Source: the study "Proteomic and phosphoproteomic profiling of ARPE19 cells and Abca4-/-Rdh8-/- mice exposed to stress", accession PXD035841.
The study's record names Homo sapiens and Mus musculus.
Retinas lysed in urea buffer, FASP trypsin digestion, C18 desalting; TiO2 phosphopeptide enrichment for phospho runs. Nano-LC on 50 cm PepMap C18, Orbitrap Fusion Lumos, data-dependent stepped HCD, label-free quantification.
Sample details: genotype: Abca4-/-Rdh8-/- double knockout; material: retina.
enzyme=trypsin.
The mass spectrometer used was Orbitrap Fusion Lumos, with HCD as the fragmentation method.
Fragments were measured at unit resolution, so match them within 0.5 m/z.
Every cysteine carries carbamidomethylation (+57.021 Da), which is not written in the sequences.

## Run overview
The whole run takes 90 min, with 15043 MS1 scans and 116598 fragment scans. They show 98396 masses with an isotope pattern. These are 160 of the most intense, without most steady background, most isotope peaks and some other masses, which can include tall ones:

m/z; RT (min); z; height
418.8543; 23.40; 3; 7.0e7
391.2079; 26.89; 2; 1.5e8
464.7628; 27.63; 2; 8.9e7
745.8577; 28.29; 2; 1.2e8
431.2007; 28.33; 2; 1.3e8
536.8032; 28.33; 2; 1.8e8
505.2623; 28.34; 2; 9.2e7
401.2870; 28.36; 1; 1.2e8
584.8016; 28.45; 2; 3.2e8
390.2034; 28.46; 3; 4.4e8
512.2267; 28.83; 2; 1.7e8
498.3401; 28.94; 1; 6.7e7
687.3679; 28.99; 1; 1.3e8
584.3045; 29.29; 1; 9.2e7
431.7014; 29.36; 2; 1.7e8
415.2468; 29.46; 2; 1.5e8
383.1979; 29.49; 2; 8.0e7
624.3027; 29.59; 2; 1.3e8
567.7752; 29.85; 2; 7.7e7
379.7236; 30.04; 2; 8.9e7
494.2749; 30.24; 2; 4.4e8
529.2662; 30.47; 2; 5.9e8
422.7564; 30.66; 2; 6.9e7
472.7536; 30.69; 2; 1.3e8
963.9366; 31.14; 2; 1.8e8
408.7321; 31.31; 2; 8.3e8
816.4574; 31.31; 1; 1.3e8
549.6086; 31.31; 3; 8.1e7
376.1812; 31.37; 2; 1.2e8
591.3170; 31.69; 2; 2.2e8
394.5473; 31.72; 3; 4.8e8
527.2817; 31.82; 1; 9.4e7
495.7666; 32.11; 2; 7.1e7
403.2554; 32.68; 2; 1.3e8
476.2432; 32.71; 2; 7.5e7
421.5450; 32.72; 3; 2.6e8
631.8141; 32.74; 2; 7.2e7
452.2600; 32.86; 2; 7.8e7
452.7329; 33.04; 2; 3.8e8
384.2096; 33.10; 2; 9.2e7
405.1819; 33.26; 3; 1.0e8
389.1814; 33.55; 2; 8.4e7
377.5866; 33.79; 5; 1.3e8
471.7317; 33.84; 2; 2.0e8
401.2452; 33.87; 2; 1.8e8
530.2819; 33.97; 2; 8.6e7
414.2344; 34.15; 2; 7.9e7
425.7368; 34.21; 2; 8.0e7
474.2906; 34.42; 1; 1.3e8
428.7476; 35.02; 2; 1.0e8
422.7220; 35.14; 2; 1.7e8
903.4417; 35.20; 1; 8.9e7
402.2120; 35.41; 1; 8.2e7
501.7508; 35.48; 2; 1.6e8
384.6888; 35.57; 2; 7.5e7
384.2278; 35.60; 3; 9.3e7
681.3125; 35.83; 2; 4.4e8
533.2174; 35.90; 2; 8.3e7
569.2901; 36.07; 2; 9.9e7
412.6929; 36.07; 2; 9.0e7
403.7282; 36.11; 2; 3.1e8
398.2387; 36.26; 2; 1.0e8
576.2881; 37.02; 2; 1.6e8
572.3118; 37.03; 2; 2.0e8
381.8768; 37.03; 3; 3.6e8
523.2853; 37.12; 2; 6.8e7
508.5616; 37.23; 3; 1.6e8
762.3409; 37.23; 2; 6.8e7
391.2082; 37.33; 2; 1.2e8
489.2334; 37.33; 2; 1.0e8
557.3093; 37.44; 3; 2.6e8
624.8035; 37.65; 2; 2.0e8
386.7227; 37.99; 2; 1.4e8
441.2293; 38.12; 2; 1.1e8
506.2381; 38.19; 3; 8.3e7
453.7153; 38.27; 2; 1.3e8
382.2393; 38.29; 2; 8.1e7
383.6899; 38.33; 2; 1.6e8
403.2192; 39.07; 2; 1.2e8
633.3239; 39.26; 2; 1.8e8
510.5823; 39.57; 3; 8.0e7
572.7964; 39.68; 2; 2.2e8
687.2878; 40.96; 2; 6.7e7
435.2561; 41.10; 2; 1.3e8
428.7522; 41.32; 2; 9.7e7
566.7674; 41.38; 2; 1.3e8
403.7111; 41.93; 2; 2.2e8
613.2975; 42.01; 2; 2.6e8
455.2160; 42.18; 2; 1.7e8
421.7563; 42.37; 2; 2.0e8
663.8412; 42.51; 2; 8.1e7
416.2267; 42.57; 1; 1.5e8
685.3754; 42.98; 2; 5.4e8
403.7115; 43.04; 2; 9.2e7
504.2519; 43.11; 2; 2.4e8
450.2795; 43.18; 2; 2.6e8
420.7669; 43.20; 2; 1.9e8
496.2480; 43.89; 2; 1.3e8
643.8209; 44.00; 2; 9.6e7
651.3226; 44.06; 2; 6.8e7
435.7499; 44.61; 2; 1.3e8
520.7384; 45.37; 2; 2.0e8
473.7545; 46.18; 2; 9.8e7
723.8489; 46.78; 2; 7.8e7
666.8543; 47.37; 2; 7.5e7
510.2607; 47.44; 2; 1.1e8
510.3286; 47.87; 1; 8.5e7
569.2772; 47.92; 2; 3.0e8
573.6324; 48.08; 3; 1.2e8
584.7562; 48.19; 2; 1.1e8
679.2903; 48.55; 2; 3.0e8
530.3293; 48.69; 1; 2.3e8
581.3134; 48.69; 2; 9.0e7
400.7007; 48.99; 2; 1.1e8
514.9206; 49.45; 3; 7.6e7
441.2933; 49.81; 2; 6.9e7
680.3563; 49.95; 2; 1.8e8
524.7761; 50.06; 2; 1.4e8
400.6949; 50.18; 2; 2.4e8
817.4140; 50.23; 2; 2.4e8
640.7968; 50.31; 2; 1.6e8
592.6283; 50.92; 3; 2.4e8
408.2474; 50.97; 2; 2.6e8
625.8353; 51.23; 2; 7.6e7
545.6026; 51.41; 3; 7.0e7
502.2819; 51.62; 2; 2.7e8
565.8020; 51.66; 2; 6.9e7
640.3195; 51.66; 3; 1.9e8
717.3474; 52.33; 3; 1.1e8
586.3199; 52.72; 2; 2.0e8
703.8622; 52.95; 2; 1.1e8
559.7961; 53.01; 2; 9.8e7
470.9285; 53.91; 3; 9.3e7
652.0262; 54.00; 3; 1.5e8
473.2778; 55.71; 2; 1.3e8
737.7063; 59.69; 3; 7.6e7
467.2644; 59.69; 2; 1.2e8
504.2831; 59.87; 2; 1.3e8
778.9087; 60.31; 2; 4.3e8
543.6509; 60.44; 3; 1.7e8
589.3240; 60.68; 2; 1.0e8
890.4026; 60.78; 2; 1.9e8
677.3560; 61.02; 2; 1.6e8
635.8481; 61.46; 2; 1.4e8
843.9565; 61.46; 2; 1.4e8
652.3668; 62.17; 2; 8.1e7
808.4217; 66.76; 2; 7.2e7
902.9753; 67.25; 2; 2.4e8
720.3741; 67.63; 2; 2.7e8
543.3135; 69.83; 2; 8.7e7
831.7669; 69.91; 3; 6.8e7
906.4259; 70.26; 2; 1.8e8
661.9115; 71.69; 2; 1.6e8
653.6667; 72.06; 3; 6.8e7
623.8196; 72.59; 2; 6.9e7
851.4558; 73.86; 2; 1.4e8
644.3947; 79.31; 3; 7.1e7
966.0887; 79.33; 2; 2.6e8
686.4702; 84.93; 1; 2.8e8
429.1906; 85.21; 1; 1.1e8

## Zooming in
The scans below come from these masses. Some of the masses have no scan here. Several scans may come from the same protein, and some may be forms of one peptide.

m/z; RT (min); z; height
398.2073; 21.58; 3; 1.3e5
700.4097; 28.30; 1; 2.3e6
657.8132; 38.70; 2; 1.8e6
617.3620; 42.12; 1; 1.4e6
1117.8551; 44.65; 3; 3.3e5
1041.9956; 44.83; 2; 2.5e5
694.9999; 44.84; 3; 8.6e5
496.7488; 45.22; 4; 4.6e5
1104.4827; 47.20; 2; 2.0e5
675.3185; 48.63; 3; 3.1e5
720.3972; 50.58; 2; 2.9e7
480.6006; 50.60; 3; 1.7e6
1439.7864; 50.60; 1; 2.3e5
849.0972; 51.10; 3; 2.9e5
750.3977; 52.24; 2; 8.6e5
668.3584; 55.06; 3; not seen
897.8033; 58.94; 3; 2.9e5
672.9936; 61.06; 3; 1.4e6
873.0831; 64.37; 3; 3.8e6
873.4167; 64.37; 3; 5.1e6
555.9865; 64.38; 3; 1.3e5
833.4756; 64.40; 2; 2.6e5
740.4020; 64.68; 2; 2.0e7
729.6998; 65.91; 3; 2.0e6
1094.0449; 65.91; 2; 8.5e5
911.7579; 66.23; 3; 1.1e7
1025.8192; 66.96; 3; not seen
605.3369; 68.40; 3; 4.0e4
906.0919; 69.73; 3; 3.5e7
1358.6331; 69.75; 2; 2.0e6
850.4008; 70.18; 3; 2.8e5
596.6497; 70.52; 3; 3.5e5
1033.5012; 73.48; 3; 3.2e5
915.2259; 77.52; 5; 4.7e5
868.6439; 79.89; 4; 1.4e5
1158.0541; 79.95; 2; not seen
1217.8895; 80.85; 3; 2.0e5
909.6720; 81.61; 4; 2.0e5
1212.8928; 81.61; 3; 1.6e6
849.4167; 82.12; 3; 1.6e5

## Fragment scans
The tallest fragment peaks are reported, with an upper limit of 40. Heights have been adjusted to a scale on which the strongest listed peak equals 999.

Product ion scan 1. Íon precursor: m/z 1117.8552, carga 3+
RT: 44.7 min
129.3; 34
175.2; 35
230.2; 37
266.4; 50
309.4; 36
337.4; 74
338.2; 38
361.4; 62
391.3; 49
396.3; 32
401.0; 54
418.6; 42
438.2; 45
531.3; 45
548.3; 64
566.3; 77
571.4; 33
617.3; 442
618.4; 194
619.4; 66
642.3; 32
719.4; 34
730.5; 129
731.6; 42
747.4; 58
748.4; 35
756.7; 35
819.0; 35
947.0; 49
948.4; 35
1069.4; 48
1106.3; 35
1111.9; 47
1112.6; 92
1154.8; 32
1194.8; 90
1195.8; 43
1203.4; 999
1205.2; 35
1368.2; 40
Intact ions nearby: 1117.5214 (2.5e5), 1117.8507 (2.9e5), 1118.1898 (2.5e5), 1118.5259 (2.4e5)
Shortlist:
#1 KCEAEEAEPPAATQPQ[+0.9840]TSETQISHLPESER	less likely
#2 KCEAEEAEPPAATQ[+0.9840]PQTSETQISHLPESER	less likely
#3 KCEAEEAEPPAATQPQTSETQ[+0.9840]ISHLPESER	less likely
Source protein: a variant or close relative of Apoptotic chromatin condensation inducer in the nucleus (Acin1, Q9JIX8), if the peptide is right
Fragment matches (best match):
- 175.2: y1
- 391.3: y3
- 617.3: y5
- 309.4: y5++
- 730.5: y6
- 1106.3: y20++
- 1154.8: y21++
- 1203.4: y22++
- 747.4: b6
- 571.4: b10++
- 642.3: b12++
- 719.4: a6
- 731.6: y6 13C
- 748.4: b6 13C

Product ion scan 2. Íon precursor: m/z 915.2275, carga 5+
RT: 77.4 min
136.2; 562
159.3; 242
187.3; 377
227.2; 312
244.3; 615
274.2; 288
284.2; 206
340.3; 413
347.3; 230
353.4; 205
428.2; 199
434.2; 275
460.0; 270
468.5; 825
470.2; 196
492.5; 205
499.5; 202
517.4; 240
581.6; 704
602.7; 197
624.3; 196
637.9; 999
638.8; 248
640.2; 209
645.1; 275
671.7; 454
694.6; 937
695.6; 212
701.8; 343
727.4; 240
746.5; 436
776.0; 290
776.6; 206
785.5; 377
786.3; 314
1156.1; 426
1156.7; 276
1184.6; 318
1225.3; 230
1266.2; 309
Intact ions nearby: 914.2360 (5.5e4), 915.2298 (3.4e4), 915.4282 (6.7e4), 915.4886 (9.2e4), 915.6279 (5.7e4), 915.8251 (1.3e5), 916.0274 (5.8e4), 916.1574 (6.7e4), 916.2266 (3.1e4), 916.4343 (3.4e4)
Shortlist:
#1 RHPYFYAPELLYYAEQYN[+0.9840]EILTQCCAEADKESCLTPK	about even
#2 RHPYFYAPELLYYAEQYNEILTQCCAEADKESCLTPK with an M+1 precursor	less likely
#3 RHPYFYAPELLYYAEQYNEILTQ[+0.9840]CCAEADKESCLTPK	less likely
#4 RHPYFYAPELLYYAEQ[+0.9840]YNEILTQCCAEADKESCLTPK	less likely
Source protein: Albumin (Alb, P07724)
Fragment matches (best match):
- 244.3: y2
- 353.4: y6++
- 1184.6: y20++
- 1266.2: y21++
- 468.5: b7++
- 581.6: b9++
- 637.9: b10++
- 694.6: b11++
- 776.0: b12++
- 1225.3: b19++
- 136.2: immonium Y

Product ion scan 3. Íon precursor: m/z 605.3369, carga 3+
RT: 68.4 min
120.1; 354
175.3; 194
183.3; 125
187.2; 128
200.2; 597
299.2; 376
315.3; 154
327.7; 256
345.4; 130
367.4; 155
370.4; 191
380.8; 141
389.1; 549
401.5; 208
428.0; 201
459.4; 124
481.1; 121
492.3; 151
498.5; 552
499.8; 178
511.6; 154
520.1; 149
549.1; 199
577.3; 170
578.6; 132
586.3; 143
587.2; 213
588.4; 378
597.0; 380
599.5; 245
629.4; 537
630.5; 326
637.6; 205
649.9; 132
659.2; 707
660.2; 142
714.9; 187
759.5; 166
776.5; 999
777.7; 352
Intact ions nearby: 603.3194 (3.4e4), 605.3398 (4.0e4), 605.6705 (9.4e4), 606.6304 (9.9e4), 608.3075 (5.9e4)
Shortlist:
#1 AQVAQPGGDTIFGK[+43.0058]IIR	highly likely
Source protein: Adenosine 5'-monophosphoramidase HINT1 (Hint1, P70349)
Fragment matches:
- 175.3: y1
- 401.5: y3
- 629.4: y5
- 315.3: y5++
- 776.5: y6
- 389.1: y6++
- 659.2: y12++
- 200.2: b2
- 299.2: b3
- 370.4: b4
- 498.5: b5
- 520.1: b11++
- 759.5: y6-NH3
- 183.3: b2-NH3
- 599.5: precursor-H2O+++
- 120.1: immonium F
- 777.7: y6 13C

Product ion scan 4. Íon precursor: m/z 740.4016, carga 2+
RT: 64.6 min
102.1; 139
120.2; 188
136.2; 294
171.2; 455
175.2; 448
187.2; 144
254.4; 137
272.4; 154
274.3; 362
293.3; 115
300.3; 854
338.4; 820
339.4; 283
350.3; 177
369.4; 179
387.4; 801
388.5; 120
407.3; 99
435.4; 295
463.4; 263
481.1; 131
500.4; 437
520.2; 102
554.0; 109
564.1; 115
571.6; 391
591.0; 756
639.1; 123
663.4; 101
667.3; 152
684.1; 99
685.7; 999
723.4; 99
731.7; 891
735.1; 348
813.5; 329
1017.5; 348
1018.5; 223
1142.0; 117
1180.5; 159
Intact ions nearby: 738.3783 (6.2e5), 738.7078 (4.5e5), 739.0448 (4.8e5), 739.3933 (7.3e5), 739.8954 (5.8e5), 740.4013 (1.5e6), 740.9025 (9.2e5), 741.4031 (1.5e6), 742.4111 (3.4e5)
Shortlist:
#1 LGEYGFQNAILVR	more likely than not
#2 LGEYGFQNALIVR	less likely
Source protein: Albumin (Alb, P07724)
Fragment matches (best match):
- 175.2: y1
- 274.3: y2
- 387.4: y3
- 500.4: y4
- 571.6: y5
- 685.7: y6
- 813.5: y7
- 407.3: y7++
- 481.1: y8++
- 1017.5: y9
- 1180.5: y10
- 591.0: y10++
- 684.1: y12++
- 171.2: b2
- 300.3: b3
- 463.4: b4
- 520.2: b5
- 667.3: b6
- 369.4: y3-H2O
- 272.4: a3
- 435.4: a4
- 731.7: precursor-H2O++
- 120.2: immonium F
- 136.2: immonium Y
- 388.5: y3 13C
- 1018.5: y9 13C

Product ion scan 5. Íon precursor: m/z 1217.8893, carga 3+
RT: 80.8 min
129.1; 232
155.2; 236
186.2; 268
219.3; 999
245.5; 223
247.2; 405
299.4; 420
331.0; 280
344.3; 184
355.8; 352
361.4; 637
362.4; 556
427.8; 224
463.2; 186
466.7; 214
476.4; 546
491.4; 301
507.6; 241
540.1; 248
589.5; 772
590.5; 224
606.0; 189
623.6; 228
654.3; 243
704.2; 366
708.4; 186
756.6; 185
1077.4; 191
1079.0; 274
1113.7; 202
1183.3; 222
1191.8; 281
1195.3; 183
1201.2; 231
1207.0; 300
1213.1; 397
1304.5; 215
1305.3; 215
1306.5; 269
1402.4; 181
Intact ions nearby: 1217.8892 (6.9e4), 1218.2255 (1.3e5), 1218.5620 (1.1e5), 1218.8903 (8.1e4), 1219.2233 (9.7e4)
Shortlist:
#1 M[+15.9949]VDEDQDEEEEKDSILGQLQNLQNMDLDTIK	more likely than not
#2 M[+15.9949]VDEDQEEEEDKDSILGQIQNLQNMDLDTIK	less likely
Source protein: Complexin-4 (Cplx4, Q80WM3), if the peptide is right
Fragment matches (best match):
- 361.4: y3
- 476.4: y4
- 589.5: y5
- 1402.4: y24++
- 247.2: b2
- 491.4: b4
- 219.3: a2
- 463.2: a4
- 344.3: y3-NH3 or b3-H2O
- 590.5: y5 13C

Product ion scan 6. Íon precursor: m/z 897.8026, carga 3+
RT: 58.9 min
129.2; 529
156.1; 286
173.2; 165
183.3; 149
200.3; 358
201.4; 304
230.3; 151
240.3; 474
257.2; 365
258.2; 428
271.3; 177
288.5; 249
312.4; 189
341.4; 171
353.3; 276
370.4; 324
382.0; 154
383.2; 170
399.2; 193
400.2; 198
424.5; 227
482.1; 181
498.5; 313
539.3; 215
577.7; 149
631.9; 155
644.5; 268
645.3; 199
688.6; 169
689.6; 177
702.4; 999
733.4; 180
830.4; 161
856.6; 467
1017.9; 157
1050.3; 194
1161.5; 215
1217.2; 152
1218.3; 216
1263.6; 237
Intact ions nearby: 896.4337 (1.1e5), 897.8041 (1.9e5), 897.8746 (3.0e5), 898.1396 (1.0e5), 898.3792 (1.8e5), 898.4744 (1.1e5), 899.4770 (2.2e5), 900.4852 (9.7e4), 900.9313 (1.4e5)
Shortlist:
#1 EQLAQQQVHVEMDVAKPDLTAALR with an M+1 precursor	more likely than not
Source protein: Glial fibrillary acidic protein (Gfap, P03995), if the peptide is right
Fragment matches:
- 288.5: y2
- 644.5: y6
- 856.6: y8
- 1217.2: y22++
- 258.2: b2
- 1161.5: b10
- 271.3: y2-NH3
- 341.4: y3-H2O
- 353.3: b3-H2O
- 702.4: b12-H2O++
- 230.3: a2

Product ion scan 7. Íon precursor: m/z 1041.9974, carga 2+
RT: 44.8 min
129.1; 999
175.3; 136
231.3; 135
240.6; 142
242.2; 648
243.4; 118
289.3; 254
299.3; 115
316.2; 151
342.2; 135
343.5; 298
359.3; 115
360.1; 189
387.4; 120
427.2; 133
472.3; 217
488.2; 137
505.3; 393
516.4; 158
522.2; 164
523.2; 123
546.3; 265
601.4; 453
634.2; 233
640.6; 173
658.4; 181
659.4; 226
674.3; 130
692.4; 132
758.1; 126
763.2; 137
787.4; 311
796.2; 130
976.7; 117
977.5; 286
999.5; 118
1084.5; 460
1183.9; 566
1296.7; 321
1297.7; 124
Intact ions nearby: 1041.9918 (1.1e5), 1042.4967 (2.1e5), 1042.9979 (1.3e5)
Shortlist:
#1 LKTEEGEIVYSAEESENR	almost certain
Source protein: Heterogeneous nuclear ribonucleoprotein L-like (Hnrnpll, Q921F4)
Fragment matches:
- 175.3: y1
- 289.3: y2
- 505.3: y4
- 634.2: y5
- 763.2: y6
- 1084.5: y9
- 1183.9: y10
- 1296.7: y11
- 242.2: b2
- 343.5: b3
- 472.3: b4
- 601.4: b5
- 658.4: b6
- 787.4: b7
- 999.5: b9
- 488.2: y4-NH3
- 976.7: y17-H2O++
- 1297.7: y11 13C

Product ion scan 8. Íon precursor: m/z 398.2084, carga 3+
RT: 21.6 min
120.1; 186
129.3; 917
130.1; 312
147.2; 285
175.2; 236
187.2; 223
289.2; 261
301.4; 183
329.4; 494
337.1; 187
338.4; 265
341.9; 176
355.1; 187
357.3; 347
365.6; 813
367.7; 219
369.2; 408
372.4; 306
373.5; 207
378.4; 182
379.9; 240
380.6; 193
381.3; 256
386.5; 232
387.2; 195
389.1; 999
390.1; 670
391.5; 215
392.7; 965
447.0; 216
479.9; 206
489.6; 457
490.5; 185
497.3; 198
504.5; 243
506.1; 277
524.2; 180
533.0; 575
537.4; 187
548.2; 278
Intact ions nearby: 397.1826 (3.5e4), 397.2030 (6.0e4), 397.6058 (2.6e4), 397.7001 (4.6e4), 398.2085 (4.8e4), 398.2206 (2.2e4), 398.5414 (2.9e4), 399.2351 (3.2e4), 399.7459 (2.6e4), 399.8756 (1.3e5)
Shortlist:
#1 KSSEKEDLEK	almost certain
Source protein: Guanylate cyclase soluble subunit alpha-1 (Gucy1a1, Q9ERL9)
Fragment matches:
- 147.2: y1
- 389.1: y3
- 381.3: y6++
- 489.6: y8++
- 533.0: y9++

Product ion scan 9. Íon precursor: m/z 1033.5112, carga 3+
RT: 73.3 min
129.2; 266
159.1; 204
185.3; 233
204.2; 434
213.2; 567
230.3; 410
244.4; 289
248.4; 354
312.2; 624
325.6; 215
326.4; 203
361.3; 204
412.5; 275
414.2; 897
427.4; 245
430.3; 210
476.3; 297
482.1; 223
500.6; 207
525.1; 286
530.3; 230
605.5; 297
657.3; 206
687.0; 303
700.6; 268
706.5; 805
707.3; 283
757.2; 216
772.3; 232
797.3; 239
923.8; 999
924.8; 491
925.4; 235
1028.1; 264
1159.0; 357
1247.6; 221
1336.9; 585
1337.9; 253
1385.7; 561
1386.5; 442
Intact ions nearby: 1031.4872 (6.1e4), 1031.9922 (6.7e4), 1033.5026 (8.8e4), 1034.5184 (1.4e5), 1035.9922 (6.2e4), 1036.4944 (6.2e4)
Shortlist:
#1 ETVPPMEDSDTALLSTPHLTSSAIEDLTK	highly likely
Source protein: Interphotoreceptor matrix proteoglycan 2 (Impg2, Q80XH2)
Fragment matches:
- 248.4: y2
- 361.3: y3
- 476.3: y4
- 605.5: y5
- 706.5: y13++
- 757.2: y14++
- 1336.9: y25++
- 427.4: b4
- 1247.6: b24++
- 129.2: y1-H2O
- 700.6: y6-H2O
- 213.2: b2-H2O

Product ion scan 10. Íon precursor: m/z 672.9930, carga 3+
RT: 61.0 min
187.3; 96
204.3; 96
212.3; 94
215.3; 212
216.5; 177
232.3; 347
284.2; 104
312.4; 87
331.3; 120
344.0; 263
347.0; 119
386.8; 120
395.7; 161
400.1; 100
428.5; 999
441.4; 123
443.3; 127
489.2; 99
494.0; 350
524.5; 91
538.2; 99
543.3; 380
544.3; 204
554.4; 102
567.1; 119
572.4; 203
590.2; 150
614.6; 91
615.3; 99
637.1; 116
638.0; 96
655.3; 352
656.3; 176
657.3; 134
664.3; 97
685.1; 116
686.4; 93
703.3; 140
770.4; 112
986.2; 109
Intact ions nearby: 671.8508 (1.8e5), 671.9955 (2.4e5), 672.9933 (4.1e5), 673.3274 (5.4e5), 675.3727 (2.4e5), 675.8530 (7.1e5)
Shortlist:
#1 ACADATLSQITN[+0.9840]NIDPVGR	more likely than not
#2 ACADATLSQITNN[+0.9840]IDPVGR	less likely
#3 ACADATLSQ[+0.9840]ITNNIDPVGR	less likely
Source protein: Guanine nucleotide-binding protein G(I)/G(S)/G(T) subunit beta-1 (Gnb1, P62874)
Fragment matches (best match):
- 232.3: y2
- 331.3: y3
- 428.5: y4
- 543.3: y5
- 770.4: y7
- 443.3: y8++
- 494.0: y9++
- 614.6: y11++
- 489.2: b5
- 590.2: b6
- 703.3: b7
- 567.1: b11++
- 400.1: b4-H2O

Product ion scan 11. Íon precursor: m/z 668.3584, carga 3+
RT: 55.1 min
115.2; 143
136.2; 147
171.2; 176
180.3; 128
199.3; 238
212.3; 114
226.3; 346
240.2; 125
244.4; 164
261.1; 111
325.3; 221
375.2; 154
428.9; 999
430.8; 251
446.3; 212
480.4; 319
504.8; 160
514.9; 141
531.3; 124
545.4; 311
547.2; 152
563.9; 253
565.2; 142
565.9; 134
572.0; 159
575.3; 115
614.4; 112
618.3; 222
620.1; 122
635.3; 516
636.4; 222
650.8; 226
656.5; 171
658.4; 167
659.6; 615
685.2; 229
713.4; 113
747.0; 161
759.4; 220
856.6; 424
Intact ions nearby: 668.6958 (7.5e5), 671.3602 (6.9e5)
Shortlist:
#1 YTQK[+43.0058]APQVSTPTLVEAAR	about even
#2 [+43.0058]-YTQKAPQVSTPTLVEAAR	less likely
Source protein: Albumin (Alb, P07724)
Fragment matches (best match):
- 446.3: y4
- 545.4: y5
- 658.4: y6
- 759.4: y7
- 856.6: y8
- 428.9: y8++
- 685.2: y13++
- 635.3: b5
- 430.8: b7++
- 480.4: b8++
- 375.2: b3-H2O
- 547.2: b4-NH3
- 618.3: b5-NH3

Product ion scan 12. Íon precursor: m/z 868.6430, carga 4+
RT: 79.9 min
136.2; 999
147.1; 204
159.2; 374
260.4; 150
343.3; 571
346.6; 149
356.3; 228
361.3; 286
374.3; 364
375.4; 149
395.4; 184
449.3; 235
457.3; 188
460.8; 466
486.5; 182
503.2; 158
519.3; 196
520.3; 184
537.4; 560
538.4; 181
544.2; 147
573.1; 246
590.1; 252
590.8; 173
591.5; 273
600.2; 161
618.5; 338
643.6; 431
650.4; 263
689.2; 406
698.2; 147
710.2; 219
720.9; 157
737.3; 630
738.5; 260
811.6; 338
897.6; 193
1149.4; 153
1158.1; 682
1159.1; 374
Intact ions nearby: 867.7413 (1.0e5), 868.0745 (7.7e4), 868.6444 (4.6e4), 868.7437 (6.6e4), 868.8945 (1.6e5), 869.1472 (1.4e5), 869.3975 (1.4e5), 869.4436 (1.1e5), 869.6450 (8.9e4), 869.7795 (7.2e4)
Shortlist:
#1 SSWVMTCAYAPSGNYVACGGLDNICSIYNLK	highly likely
Source protein: Guanine nucleotide-binding protein G(I)/G(S)/G(T) subunit beta-1 (Gnb1, P62874) (or a close relative)
Fragment matches:
- 260.4: y2
- 374.3: y3
- 537.4: y4
- 650.4: y5
- 737.3: y6
- 897.6: y7
- 449.3: y7++
- 1158.1: y21++
- 361.3: b3
- 591.5: b5
- 356.3: y3-H2O
- 519.3: y4-H2O
- 147.1: y1 or a2
- 136.2: immonium Y
- 159.2: immonium W
- 538.4: y4 13C
- 738.5: y6 13C

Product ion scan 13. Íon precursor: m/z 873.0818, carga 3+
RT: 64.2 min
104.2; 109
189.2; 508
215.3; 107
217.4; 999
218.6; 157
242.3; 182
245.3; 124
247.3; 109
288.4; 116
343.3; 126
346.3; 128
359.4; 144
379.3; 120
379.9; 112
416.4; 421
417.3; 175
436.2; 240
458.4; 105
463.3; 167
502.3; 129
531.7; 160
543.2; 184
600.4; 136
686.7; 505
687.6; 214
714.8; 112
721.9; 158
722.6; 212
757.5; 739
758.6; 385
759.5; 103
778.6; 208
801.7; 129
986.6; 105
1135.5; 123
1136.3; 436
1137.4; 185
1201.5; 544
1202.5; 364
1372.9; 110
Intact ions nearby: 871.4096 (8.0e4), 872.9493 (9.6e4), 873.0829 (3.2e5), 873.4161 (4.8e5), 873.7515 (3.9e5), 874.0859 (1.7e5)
Shortlist:
#1 SEMDETQIQLAGDDVDLPEDLRK	almost certain
Source protein: Complexin-4 (Cplx4, Q80WM3)
Fragment matches:
- 416.4: y3
- 757.5: y6
- 379.3: y6++
- 436.2: y7++
- 543.2: y9++
- 600.4: y10++
- 686.7: y12++
- 721.9: y13++
- 778.6: y14++
- 1135.5: y20++
- 1201.5: y21++
- 217.4: b2
- 463.3: b4
- 189.2: a2
- 104.2: immonium M
- 758.6: y6 13C

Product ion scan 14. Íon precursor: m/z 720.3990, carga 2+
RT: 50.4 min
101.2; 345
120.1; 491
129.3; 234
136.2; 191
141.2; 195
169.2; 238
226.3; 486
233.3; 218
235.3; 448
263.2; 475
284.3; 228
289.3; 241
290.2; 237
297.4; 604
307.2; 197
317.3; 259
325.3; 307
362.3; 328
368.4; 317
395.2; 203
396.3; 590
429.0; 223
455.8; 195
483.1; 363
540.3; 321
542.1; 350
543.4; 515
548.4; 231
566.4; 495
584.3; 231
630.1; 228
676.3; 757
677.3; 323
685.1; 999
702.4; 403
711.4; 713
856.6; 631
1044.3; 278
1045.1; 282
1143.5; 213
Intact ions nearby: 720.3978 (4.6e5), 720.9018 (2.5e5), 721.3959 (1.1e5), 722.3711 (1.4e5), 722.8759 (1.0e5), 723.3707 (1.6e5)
Shortlist:
#1 APQVSTPTLVEAAR	almost certain
Source protein: Albumin (Alb, P07724)
Fragment matches:
- 317.3: y3
- 856.6: y8
- 429.0: y8++
- 1143.5: y11
- 685.1: y13++
- 169.2: b2
- 297.4: b3
- 396.3: b4
- 483.1: b5
- 584.3: b6
- 566.4: b6-H2O
- 141.2: a2
- 711.4: precursor-H2O++

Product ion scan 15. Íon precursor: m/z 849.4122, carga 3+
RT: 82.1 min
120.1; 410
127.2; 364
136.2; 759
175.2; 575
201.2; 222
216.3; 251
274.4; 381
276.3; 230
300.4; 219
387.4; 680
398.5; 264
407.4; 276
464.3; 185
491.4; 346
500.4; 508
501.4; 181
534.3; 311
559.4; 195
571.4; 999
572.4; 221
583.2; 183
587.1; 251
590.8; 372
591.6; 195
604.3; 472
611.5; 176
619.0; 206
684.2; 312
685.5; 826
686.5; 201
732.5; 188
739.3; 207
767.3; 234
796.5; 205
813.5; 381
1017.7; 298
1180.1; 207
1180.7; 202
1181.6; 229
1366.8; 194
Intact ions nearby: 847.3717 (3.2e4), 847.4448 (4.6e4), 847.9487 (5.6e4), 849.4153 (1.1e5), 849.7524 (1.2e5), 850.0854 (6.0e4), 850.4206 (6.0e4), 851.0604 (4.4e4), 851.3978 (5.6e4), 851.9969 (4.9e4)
Shortlist:
#1 TNCDLYEK[+43.0058]LGEYGFQNAILVR	highly likely
Source protein: Albumin (Alb, P07724)
Fragment matches:
- 175.2: y1
- 274.4: y2
- 387.4: y3
- 500.4: y4
- 571.4: y5
- 685.5: y6
- 813.5: y7
- 407.4: y7++
- 1017.7: y9
- 1180.7: y10
- 216.3: b2
- 491.4: b4
- 604.3: b5
- 767.3: b6
- 534.3: b8++
- 796.5: y7-NH3
- 739.3: a6
- 590.8: y10++ or b9++
- 684.2: y12++ or b11++
- 1366.8: y12 or b11
- 120.1: immonium F
- 136.2: immonium Y
- 501.4: y4 13C
- 572.4: y5 13C
- 686.5: y6 13C

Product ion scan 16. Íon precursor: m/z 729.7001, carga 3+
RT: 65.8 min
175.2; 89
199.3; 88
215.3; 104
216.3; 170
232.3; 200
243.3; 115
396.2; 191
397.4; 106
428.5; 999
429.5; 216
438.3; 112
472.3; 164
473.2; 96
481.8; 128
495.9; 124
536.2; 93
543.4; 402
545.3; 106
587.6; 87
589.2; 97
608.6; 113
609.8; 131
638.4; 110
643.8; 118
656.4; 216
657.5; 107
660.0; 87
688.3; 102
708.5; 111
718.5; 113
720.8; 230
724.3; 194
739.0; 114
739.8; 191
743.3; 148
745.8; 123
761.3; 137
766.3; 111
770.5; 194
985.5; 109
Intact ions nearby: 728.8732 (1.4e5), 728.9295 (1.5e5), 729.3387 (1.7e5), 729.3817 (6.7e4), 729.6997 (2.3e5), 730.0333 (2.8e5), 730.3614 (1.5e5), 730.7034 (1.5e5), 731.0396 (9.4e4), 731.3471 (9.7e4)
Shortlist:
#1 K[+43.0058]ACADATLSQITNNIDPVGR	more likely than not
#2 [+43.0058]-KACADATLSQITNNIDPVGR	less likely
Source protein: Guanine nucleotide-binding protein G(I)/G(S)/G(T) subunit beta-1 (Gnb1, P62874)
Fragment matches (best match):
- 175.2: y1
- 232.3: y2
- 428.5: y4
- 543.4: y5
- 656.4: y6
- 770.5: y7
- 985.5: y9
- 243.3: b2
- 589.2: b5
- 761.3: b7
- 545.3: b10++
- 638.4: y6-H2O
- 215.3: a2 or y2-NH3
- 429.5: y4 13C

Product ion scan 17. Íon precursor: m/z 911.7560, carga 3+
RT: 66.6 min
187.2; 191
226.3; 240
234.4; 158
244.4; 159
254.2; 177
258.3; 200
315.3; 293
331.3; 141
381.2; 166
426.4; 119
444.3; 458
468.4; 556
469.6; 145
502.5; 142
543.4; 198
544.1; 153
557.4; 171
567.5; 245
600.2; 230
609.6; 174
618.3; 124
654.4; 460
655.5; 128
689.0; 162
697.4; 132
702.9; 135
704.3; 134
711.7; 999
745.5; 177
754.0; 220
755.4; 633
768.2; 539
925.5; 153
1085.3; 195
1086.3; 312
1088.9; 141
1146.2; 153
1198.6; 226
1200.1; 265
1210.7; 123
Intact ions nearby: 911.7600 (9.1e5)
Shortlist:
#1 ADQELM[+15.9949]TYSHDN[+0.9840]IICGITSVSFSK	about even
#2 ADQELM[+15.9949]TYSHDNIICGITSVSFSK with an M+1 precursor	about even
Source protein: Guanine nucleotide-binding protein G(I)/G(S)/G(T) subunit beta-1 (Gnb1, P62874)
Fragment matches (best match):
- 234.4: y2
- 381.2: y3
- 468.4: y4
- 567.5: y5
- 654.4: y6
- 755.4: y7
- 925.5: y9
- 543.4: y10++
- 1198.6: y11
- 600.2: y11++
- 1088.9: y19++
- 187.2: b2
- 315.3: b3
- 444.3: b4
- 557.4: b5
- 704.3: b6
- 711.7: b12++
- 768.2: b13++
- 426.4: b4-H2O
- 702.9: b12-H2O++
- 469.6: y4 13C
- 655.5: y6 13C

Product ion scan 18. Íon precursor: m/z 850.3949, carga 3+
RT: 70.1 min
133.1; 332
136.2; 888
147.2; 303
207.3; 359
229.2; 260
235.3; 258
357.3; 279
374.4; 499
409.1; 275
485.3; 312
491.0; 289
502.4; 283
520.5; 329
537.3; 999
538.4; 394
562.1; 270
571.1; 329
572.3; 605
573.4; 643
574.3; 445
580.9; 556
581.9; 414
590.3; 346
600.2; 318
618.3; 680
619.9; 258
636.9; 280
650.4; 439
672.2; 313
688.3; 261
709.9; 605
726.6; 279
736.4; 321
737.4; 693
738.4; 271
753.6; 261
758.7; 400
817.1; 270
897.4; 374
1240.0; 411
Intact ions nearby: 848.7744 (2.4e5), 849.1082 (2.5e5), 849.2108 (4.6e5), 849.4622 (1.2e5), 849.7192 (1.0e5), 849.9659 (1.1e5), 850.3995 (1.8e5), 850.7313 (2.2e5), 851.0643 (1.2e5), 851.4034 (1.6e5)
Compared with scan 12, this peptide measures about 922.38 Da lighter. Shared peaks include scan 12's y3, y4, y5, y6 and y7.
Shortlist:
#1 YAPSGNYVACGGLDNICSIYNLK	highly likely
Source protein: Guanine nucleotide-binding protein G(I)/G(S)/G(T) subunit beta-1 (Gnb1, P62874) (or a close relative)
Fragment matches:
- 147.2: y1
- 374.4: y3
- 537.3: y4
- 650.4: y5
- 737.4: y6
- 897.4: y7
- 235.3: b2
- 590.3: b6
- 571.1: b11++
- 357.3: y3-NH3
- 136.2: immonium Y
- 538.4: y4 13C
- 738.4: y6 13C

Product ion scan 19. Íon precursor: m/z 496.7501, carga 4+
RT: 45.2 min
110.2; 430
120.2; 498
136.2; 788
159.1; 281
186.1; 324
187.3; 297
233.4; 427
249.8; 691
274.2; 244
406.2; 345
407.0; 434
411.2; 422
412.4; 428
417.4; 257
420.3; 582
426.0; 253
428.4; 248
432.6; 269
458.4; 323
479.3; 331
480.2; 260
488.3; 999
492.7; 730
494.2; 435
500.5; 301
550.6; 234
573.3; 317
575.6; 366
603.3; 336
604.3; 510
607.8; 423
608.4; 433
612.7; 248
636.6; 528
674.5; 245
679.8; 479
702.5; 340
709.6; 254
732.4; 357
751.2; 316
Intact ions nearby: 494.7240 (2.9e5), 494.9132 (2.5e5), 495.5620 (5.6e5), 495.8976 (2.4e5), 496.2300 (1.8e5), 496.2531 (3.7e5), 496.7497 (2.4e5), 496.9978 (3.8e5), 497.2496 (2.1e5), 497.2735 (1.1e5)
Shortlist:
#1 YGDRPIHFIEEESHVR	almost certain
Source protein: Interphotoreceptor matrix proteoglycan 2 (Impg2, Q80XH2)
Fragment matches:
- 274.2: y2
- 411.2: y3
- 573.3: y9++
- 428.4: y10+++
- 702.5: b6
- 420.3: b7++
- 494.2: b8++
- 679.8: b11++
- 604.3: b15+++
- 674.5: a6
- 550.6: b9++ or y13+++
- 492.7: precursor-H2O++++
- 110.2: immonium H
- 120.2: immonium F
- 136.2: immonium Y

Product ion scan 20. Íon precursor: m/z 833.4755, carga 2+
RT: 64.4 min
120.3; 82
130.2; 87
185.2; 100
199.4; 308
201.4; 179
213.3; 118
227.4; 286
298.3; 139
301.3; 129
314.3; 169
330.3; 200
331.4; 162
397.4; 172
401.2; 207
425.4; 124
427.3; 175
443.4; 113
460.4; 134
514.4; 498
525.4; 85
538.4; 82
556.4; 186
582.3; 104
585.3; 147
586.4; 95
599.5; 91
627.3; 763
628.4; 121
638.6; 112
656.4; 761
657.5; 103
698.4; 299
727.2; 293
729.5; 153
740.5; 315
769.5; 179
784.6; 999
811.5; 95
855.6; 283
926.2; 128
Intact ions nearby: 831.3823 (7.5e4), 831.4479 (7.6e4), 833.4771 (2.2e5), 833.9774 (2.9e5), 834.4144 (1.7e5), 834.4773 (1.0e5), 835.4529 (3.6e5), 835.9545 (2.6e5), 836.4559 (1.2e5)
Shortlist:
#1 IIAEEAIAAGAPVEALK	almost certain
Source protein: Guanylate cyclase soluble subunit alpha-1 (Gucy1a1, Q9ERL9)
Fragment matches:
- 460.4: y4
- 656.4: y6
- 784.6: y8
- 855.6: y9
- 298.3: b3
- 427.3: b4
- 556.4: b5
- 627.3: b6
- 740.5: b7
- 811.5: b8
- 130.2: y1-NH3
- 538.4: b5-H2O
- 199.4: a2
- 628.4: b6 13C
- 657.5: y6 13C

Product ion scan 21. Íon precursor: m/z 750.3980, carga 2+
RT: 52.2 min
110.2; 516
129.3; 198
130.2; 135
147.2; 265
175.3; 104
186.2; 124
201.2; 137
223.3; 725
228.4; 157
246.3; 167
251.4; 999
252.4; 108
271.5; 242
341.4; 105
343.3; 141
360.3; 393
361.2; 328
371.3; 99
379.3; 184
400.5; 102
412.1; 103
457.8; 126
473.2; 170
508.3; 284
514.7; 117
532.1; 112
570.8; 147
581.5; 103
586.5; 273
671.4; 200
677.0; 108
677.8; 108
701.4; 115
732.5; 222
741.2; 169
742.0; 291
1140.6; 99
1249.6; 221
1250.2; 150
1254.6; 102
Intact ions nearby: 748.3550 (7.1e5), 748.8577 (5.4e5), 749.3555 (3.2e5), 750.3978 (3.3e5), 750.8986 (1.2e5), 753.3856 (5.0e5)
Shortlist:
#1 HLQEYQDLLNVK	almost certain
Source protein: Glial fibrillary acidic protein (Gfap, P03995)
Fragment matches:
- 147.2: y1
- 246.3: y2
- 360.3: y3
- 586.5: y5
- 701.4: y6
- 251.4: b2
- 379.3: b3
- 508.3: b4
- 671.4: b5
- 457.8: b7++
- 1140.6: b9
- 1254.6: b10
- 343.3: y3-NH3
- 223.3: a2

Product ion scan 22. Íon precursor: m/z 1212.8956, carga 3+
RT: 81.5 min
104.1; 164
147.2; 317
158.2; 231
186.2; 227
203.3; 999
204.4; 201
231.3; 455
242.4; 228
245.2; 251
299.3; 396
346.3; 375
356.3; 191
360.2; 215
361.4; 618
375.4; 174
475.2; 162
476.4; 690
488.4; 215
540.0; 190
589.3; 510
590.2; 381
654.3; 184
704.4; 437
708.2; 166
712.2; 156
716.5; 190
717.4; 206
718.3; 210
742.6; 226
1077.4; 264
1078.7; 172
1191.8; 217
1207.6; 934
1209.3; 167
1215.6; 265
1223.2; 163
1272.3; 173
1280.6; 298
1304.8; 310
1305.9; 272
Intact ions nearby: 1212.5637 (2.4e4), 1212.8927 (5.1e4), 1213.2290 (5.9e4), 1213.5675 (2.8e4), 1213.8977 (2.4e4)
Shortlist:
#1 MVDEDQDEEEEKDSILGQLQNLQNMDLDTIK with an M+1 precursor	more likely than not
#2 MVDEDQDEEEEKDSILGQLQ[+0.9840]NLQNMDLDTIK	less likely
Source protein: Complexin-4 (Cplx4, Q80WM3), if the peptide is right
Fragment matches (best match):
- 147.2: y1
- 361.4: y3
- 476.4: y4
- 589.3: y5
- 704.4: y6
- 1077.4: y9
- 1304.8: y11
- 231.3: b2
- 346.3: b3
- 475.2: b4
- 718.3: b6
- 203.3: a2
- 104.1: immonium M
- 1305.9: y11 13C

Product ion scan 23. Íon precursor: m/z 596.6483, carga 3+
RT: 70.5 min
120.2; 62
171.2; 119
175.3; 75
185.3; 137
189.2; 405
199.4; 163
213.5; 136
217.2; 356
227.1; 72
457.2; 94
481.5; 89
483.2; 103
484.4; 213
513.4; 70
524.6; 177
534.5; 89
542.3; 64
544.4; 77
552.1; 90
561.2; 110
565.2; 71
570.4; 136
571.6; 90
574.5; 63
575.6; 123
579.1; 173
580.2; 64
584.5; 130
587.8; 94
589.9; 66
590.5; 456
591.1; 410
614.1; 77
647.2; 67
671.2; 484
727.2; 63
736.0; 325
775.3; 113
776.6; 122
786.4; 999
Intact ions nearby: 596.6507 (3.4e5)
Shortlist:
#1 SETEDSILHQ[+0.9840]LFIVR	highly likely
Source protein: DCC-interacting protein 13-alpha (Appl1, Q8K3H0)
Fragment matches:
- 175.3: y1
- 534.5: y4
- 776.6: y6
- 457.2: y7++
- 570.4: y9++
- 614.1: y10++
- 671.2: y11++
- 736.0: y12++
- 786.4: y13++
- 217.2: b2
- 189.2: a2
- 120.2: immonium F

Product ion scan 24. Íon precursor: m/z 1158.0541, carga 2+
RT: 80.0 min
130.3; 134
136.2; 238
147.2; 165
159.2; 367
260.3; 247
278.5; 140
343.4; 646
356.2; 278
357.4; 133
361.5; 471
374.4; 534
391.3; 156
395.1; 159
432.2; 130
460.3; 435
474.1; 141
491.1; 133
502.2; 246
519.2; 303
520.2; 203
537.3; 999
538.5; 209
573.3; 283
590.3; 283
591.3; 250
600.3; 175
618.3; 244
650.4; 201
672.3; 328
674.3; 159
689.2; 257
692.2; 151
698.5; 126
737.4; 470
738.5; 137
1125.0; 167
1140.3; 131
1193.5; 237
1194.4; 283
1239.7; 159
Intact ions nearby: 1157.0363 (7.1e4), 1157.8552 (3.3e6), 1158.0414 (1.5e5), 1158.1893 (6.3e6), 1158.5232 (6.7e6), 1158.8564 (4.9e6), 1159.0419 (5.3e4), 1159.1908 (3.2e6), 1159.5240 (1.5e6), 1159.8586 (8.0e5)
Relative to scan 18, this peptide measures about 234.07 Da lighter. Recurring here: scan 18's y1, y3, y4, y5 and y6. Moved by the same mass: scan 18's b6 to 356.2 (b4 here).
Shortlist:
#1 PSGNYVACGGLDNICSIYNLK	highly likely
Source protein: Guanine nucleotide-binding protein G(I)/G(S)/G(T) subunit beta-1 (Gnb1, P62874) (or a close relative)
Fragment matches:
- 147.2: y1
- 260.3: y2
- 374.4: y3
- 537.3: y4
- 650.4: y5
- 737.4: y6
- 1239.7: y10
- 356.2: b4
- 519.2: b5
- 618.3: b6
- 689.2: b7
- 502.2: b5-NH3
- 600.3: b6-H2O
- 672.3: b7-NH3
- 590.3: a6
- 136.2: immonium Y
- 538.5: y4 13C
- 738.5: y6 13C

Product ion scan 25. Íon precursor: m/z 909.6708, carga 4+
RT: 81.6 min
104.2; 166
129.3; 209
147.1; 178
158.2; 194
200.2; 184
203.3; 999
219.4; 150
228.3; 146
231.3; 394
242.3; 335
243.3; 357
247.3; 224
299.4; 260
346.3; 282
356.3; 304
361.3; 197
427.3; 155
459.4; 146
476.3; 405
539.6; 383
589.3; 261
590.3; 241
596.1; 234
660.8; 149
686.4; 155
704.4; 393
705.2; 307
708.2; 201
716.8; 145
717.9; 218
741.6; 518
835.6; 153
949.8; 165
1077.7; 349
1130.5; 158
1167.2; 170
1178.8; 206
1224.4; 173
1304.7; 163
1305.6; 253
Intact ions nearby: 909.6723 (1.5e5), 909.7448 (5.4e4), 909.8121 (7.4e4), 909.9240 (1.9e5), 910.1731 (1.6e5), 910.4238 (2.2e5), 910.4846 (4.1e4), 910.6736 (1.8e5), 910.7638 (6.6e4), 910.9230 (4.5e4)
Shortlist:
#1 MVDEDQDEEEEKDSILGQLQNLQNMDLDTIK	about even
#2 MVDEDQEEEEDKDSILGQIQNLQNMDLDTIK	about even
Source protein: Complexin-4 (Cplx4, Q80WM3), if the peptide is right
Fragment matches (best match):
- 147.1: y1
- 361.3: y3
- 476.3: y4
- 589.3: y5
- 704.4: y6
- 835.6: y7
- 1077.7: y9
- 539.6: y9++
- 596.1: y10++
- 1304.7: y11
- 716.8: y12++
- 231.3: b2
- 346.3: b3
- 242.3: y2-H2O
- 459.4: y4-NH3
- 686.4: y6-H2O
- 203.3: a2
- 104.2: immonium M

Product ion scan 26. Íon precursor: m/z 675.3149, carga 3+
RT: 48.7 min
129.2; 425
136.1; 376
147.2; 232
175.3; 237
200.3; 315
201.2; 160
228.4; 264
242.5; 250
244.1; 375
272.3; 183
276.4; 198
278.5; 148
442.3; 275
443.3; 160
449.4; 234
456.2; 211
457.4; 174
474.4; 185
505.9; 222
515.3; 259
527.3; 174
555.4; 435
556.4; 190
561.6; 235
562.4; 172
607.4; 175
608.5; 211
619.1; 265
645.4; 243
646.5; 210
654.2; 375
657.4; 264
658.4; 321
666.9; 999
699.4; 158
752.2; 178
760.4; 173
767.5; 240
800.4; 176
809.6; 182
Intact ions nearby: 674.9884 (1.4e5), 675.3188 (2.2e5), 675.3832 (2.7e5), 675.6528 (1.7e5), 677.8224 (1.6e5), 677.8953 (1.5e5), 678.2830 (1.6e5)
Shortlist:
#1 KDVVIQDDDVECTMVEK with an M+1 precursor	about even
#2 KDVVIQ[+0.9840]DDDVECTMVEK	less likely
Source protein: Protein kinase C alpha type (Prkca, P20444) (or a close relative)
Fragment matches (best match):
- 147.2: y1
- 276.4: y2
- 607.4: y5
- 767.5: y6
- 244.1: b2
- 442.3: b4
- 555.4: b5
- 278.5: b5++
- 457.4: b8++
- 129.2: y1-H2O
- 505.9: b9-H2O++
- 556.4: b5 13C

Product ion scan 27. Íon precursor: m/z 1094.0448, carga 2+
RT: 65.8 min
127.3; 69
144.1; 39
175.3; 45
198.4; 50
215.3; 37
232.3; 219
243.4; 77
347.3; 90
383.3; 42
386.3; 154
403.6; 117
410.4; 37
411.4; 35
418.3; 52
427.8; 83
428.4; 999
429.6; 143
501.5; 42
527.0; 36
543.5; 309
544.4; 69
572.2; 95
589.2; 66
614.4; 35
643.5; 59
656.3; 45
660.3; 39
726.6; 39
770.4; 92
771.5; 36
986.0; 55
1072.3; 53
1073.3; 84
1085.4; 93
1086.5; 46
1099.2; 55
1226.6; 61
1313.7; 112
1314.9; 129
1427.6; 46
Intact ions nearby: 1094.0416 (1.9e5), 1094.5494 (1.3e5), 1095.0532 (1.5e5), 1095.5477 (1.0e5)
Shortlist:
#1 K[+43.0058]ACADATLSQITNNIDPVGR	about even
#2 [+43.0058]-KACADATLSQITNNIDPVGR	less likely
Source protein: Guanine nucleotide-binding protein G(I)/G(S)/G(T) subunit beta-1 (Gnb1, P62874)
Fragment matches (best match):
- 175.3: y1
- 232.3: y2
- 428.4: y4
- 543.5: y5
- 770.4: y7
- 1226.6: y11
- 1313.7: y12
- 243.4: b2
- 403.6: b3
- 589.2: b5
- 660.3: b6
- 410.4: y4-H2O
- 386.3: b3-NH3
- 572.2: b5-NH3
- 643.5: b6-NH3
- 144.1: a1
- 1085.4: precursor-H2O++
- 429.6: y4 13C
- 544.4: y5 13C
- 771.5: y7 13C

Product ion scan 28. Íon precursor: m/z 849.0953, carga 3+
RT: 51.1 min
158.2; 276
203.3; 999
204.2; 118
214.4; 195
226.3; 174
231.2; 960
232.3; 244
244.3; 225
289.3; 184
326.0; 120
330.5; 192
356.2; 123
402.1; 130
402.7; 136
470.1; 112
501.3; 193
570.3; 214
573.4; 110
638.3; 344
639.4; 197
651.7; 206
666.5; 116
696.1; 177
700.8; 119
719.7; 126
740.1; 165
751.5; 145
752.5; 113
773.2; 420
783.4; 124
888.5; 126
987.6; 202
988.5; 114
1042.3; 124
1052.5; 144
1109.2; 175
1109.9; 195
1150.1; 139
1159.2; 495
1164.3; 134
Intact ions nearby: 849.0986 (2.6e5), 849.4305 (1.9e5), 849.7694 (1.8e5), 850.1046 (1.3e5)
Shortlist:
#1 MVVNEGADGGQSVYHIHLHVLGGR	almost certain
Source protein: Adenosine 5'-monophosphoramidase HINT1 (Hint1, P70349)
Fragment matches:
- 289.3: y3
- 402.1: y4
- 501.3: y5
- 638.3: y6
- 751.5: y7
- 888.5: y8
- 651.7: y11++
- 700.8: y12++
- 231.2: b2
- 330.5: b3
- 773.2: b15++
- 158.2: y1-NH3
- 203.3: a2
- 573.4: b5 or b12++

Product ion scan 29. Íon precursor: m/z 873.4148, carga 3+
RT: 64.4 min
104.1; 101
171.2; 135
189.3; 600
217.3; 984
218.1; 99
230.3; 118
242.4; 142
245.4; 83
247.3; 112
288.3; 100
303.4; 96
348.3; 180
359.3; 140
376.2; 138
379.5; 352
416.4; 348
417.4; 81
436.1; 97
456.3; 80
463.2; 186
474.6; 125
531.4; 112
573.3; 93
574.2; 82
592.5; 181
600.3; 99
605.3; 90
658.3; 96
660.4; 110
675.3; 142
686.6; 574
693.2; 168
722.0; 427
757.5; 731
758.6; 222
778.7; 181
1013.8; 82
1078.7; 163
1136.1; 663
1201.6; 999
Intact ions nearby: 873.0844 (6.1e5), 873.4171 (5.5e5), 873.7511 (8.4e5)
Shortlist:
#1 SEMDETQIQ[+0.9840]LAGDDVDLPEDLRK	about even
#2 SEMDETQ[+0.9840]IQLAGDDVDLPEDLRK	less likely
#3 SEMDETQIQLAGDDVDLPEDLRK with an M+1 precursor	less likely
Source protein: Complexin-4 (Cplx4, Q80WM3)
Fragment matches (best match):
- 303.4: y2
- 416.4: y3
- 531.4: y4
- 660.4: y5
- 757.5: y6
- 379.5: y6++
- 436.1: y7++
- 658.3: y11++
- 686.6: y12++
- 722.0: y13++
- 778.7: y14++
- 1078.7: y19++
- 1136.1: y20++
- 1201.6: y21++
- 217.3: b2
- 348.3: b3
- 463.2: b4
- 592.5: b5
- 693.2: b6
- 675.3: b6-H2O
- 189.3: a2
- 600.3: y16+++ or y10++
- 104.1: immonium M
- 417.4: y3 13C
- 758.6: y6 13C

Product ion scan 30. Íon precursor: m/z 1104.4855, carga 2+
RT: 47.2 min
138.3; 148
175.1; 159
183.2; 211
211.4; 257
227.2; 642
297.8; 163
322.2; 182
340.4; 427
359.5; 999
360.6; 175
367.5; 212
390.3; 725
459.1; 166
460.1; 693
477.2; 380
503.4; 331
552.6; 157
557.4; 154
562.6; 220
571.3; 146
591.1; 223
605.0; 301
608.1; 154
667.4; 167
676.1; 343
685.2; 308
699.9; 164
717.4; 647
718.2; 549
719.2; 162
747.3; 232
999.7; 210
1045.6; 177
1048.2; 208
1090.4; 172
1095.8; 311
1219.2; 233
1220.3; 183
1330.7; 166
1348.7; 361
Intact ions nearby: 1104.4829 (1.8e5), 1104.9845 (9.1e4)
Shortlist:
#1 LPEYSQAAEEEEDQETPSR	almost certain
Source protein: a variant or close relative of Apoptotic chromatin condensation inducer in the nucleus (Acin1, Q9JIX8)
Fragment matches:
- 175.1: y1
- 359.5: y3
- 460.1: y4
- 717.4: y6
- 1090.4: y9
- 1348.7: y11
- 999.7: y17++
- 1048.2: y18++
- 211.4: b2
- 340.4: b3
- 503.4: b4
- 571.3: y5-H2O
- 1330.7: y11-H2O
- 322.2: b3-H2O
- 183.2: a2
- 1095.8: precursor-H2O++
- 360.6: y3 13C

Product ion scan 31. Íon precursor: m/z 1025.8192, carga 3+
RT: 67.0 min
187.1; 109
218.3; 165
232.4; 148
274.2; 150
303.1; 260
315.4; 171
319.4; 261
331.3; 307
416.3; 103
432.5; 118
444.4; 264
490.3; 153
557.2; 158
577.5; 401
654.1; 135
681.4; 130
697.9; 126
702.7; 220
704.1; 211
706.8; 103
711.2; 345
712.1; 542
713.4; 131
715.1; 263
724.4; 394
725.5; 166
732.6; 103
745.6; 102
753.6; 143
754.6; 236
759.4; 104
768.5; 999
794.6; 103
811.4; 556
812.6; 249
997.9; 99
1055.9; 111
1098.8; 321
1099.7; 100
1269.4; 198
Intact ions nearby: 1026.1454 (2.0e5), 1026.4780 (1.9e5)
Shortlist:
#1 ADQELM[+15.9949]TYSHDNIICGITSVSFSK[+43.0058]SGR	highly likely
Source protein: Guanine nucleotide-binding protein G(I)/G(S)/G(T) subunit beta-1 (Gnb1, P62874)
Fragment matches:
- 232.4: y2
- 319.4: y3
- 490.3: y4
- 577.5: y5
- 724.4: y6
- 811.4: y7
- 1098.8: y10
- 715.1: y13++
- 187.1: b2
- 315.4: b3
- 444.4: b4
- 557.2: b5
- 794.6: y7-NH3
- 416.3: a4
- 725.5: y6 13C
- 812.6: y7 13C
- 1099.7: y10 13C

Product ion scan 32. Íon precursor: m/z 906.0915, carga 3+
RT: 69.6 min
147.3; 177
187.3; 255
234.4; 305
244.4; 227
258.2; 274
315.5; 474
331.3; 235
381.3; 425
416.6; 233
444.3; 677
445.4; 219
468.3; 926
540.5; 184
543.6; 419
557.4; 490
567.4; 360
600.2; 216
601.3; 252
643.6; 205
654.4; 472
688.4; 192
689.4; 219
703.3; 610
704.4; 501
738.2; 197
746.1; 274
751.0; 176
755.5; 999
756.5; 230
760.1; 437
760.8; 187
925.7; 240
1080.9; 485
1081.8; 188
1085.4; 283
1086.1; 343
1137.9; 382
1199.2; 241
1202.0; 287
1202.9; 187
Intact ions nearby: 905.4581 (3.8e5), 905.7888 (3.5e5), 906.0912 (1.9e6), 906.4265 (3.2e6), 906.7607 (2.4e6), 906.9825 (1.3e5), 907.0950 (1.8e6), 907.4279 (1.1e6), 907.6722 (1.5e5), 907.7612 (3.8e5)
Against scan 31, the neutral mass is about 359.18 Da lighter. Recurring here: scan 31's b2, b4 and b5.
Shortlist:
#1 ADQELMTYSHDNIICGITSVSFSK	almost certain
Source protein: Guanine nucleotide-binding protein G(I)/G(S)/G(T) subunit beta-1 (Gnb1, P62874)
Fragment matches:
- 147.3: y1
- 234.4: y2
- 381.3: y3
- 468.3: y4
- 567.4: y5
- 654.4: y6
- 755.5: y7
- 925.7: y9
- 543.6: y10++
- 600.2: y11++
- 643.6: y17+++
- 1080.9: y19++
- 1202.0: y21++
- 187.3: b2
- 444.3: b4
- 557.4: b5
- 688.4: b6
- 703.3: b12++
- 760.1: b13++
- 751.0: b13-H2O++
- 445.4: b4 13C
- 756.5: y7 13C

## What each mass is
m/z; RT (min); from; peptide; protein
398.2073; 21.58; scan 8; KSSEKEDLEK; Gucy1a1
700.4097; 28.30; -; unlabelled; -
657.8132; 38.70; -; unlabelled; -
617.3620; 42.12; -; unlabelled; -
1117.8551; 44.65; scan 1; KCEAEEAEPPAATQPQ[+0.9840]TSETQISHLPESER (only a guess); a variant or close relative of Acin1, if the peptide is right
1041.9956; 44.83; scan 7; LKTEEGEIVYSAEESENR; Hnrnpll
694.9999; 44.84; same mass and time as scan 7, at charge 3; LKTEEGEIVYSAEESENR; Hnrnpll
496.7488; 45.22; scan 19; YGDRPIHFIEEESHVR; Impg2
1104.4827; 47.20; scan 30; LPEYSQAAEEEEDQETPSR; a variant or close relative of Acin1
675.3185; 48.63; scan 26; KDVVIQDDDVECTMVEK with an M+1 precursor (uncertain); Prkca (or a close relative)
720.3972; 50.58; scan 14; APQVSTPTLVEAAR; Alb
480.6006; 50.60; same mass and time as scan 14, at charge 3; APQVSTPTLVEAAR; Alb
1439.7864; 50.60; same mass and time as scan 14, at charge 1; APQVSTPTLVEAAR; Alb
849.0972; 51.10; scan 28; MVVNEGADGGQSVYHIHLHVLGGR; Hint1
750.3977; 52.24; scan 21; HLQEYQDLLNVK; Gfap
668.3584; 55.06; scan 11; YTQK[+43.0058]APQVSTPTLVEAAR (site uncertain); Alb
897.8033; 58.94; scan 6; EQLAQQQVHVEMDVAKPDLTAALR with an M+1 precursor (uncertain); Gfap, if the peptide is right
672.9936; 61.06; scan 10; ACADATLSQITN[+0.9840]NIDPVGR (site uncertain); Gnb1
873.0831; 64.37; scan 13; SEMDETQIQLAGDDVDLPEDLRK; Cplx4
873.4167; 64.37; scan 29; SEMDETQIQ[+0.9840]LAGDDVDLPEDLRK (modification uncertain); Cplx4
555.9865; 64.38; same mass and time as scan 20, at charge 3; IIAEEAIAAGAPVEALK; Gucy1a1
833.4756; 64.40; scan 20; IIAEEAIAAGAPVEALK; Gucy1a1
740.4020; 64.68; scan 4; LGEYGFQNAILVR (I or L uncertain); Alb
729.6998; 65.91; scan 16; K[+43.0058]ACADATLSQITNNIDPVGR (site uncertain); Gnb1
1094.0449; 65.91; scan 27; K[+43.0058]ACADATLSQITNNIDPVGR (site uncertain); Gnb1
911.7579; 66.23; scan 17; ADQELM[+15.9949]TYSHDN[+0.9840]IICGITSVSFSK (uncertain); Gnb1
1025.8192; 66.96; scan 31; ADQELM[+15.9949]TYSHDNIICGITSVSFSK[+43.0058]SGR; Gnb1
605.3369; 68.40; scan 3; AQVAQPGGDTIFGK[+43.0058]IIR; Hint1
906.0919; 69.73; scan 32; ADQELMTYSHDNIICGITSVSFSK; Gnb1
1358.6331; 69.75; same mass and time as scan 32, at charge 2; ADQELMTYSHDNIICGITSVSFSK; Gnb1
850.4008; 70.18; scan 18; YAPSGNYVACGGLDNICSIYNLK; Gnb1 (or a close relative)
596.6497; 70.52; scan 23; SETEDSILHQ[+0.9840]LFIVR; Appl1
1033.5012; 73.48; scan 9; ETVPPMEDSDTALLSTPHLTSSAIEDLTK; Impg2
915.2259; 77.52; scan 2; RHPYFYAPELLYYAEQYN[+0.9840]EILTQCCAEADKESCLTPK (modification uncertain); Alb
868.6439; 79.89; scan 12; SSWVMTCAYAPSGNYVACGGLDNICSIYNLK; Gnb1 (or a close relative)
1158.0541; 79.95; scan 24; PSGNYVACGGLDNICSIYNLK; Gnb1 (or a close relative)
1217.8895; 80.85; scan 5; M[+15.9949]VDEDQDEEEEKDSILGQLQNLQNMDLDTIK (uncertain); Cplx4, if the peptide is right
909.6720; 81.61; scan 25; MVDEDQDEEEEKDSILGQLQNLQNMDLDTIK (uncertain); Cplx4, if the peptide is right
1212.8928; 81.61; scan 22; MVDEDQDEEEEKDSILGQLQNLQNMDLDTIK with an M+1 precursor (uncertain); Cplx4, if the peptide is right
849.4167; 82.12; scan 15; TNCDLYEK[+43.0058]LGEYGFQNAILVR; Alb

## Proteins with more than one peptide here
- Scans 2, 4, 11, 14 and 15: 5 peptides of Albumin (Alb, P07724). These scans cover residues 169-205 and 414-452 of its 608 residues.
- Scans 3 and 28: 2 peptides of Adenosine 5'-monophosphoramidase HINT1 (Hint1, P70349). These scans cover residues 8-24 and 96-119 of its 126 residues.
- Scans 8 and 20: 2 peptides of Guanylate cyclase soluble subunit alpha-1 (Gucy1a1, Q9ERL9). These scans cover residues 107-133 of its 691 residues.
- Scans 9 and 19: 2 peptides of Interphotoreceptor matrix proteoglycan 2 (Impg2, Q80XH2). These scans cover residues 540-568 and 675-690 of its 1243 residues.
- Scans 10, 12, 16, 17, 18, 24, 27, 31 and 32: 7 peptides of Guanine nucleotide-binding protein G(I)/G(S)/G(T) subunit beta-1 (Gnb1, P62874). These scans cover residues 23-42, 97-127 and 257-283 of its 340 residues. 3 of the peptides could also come from a close relative.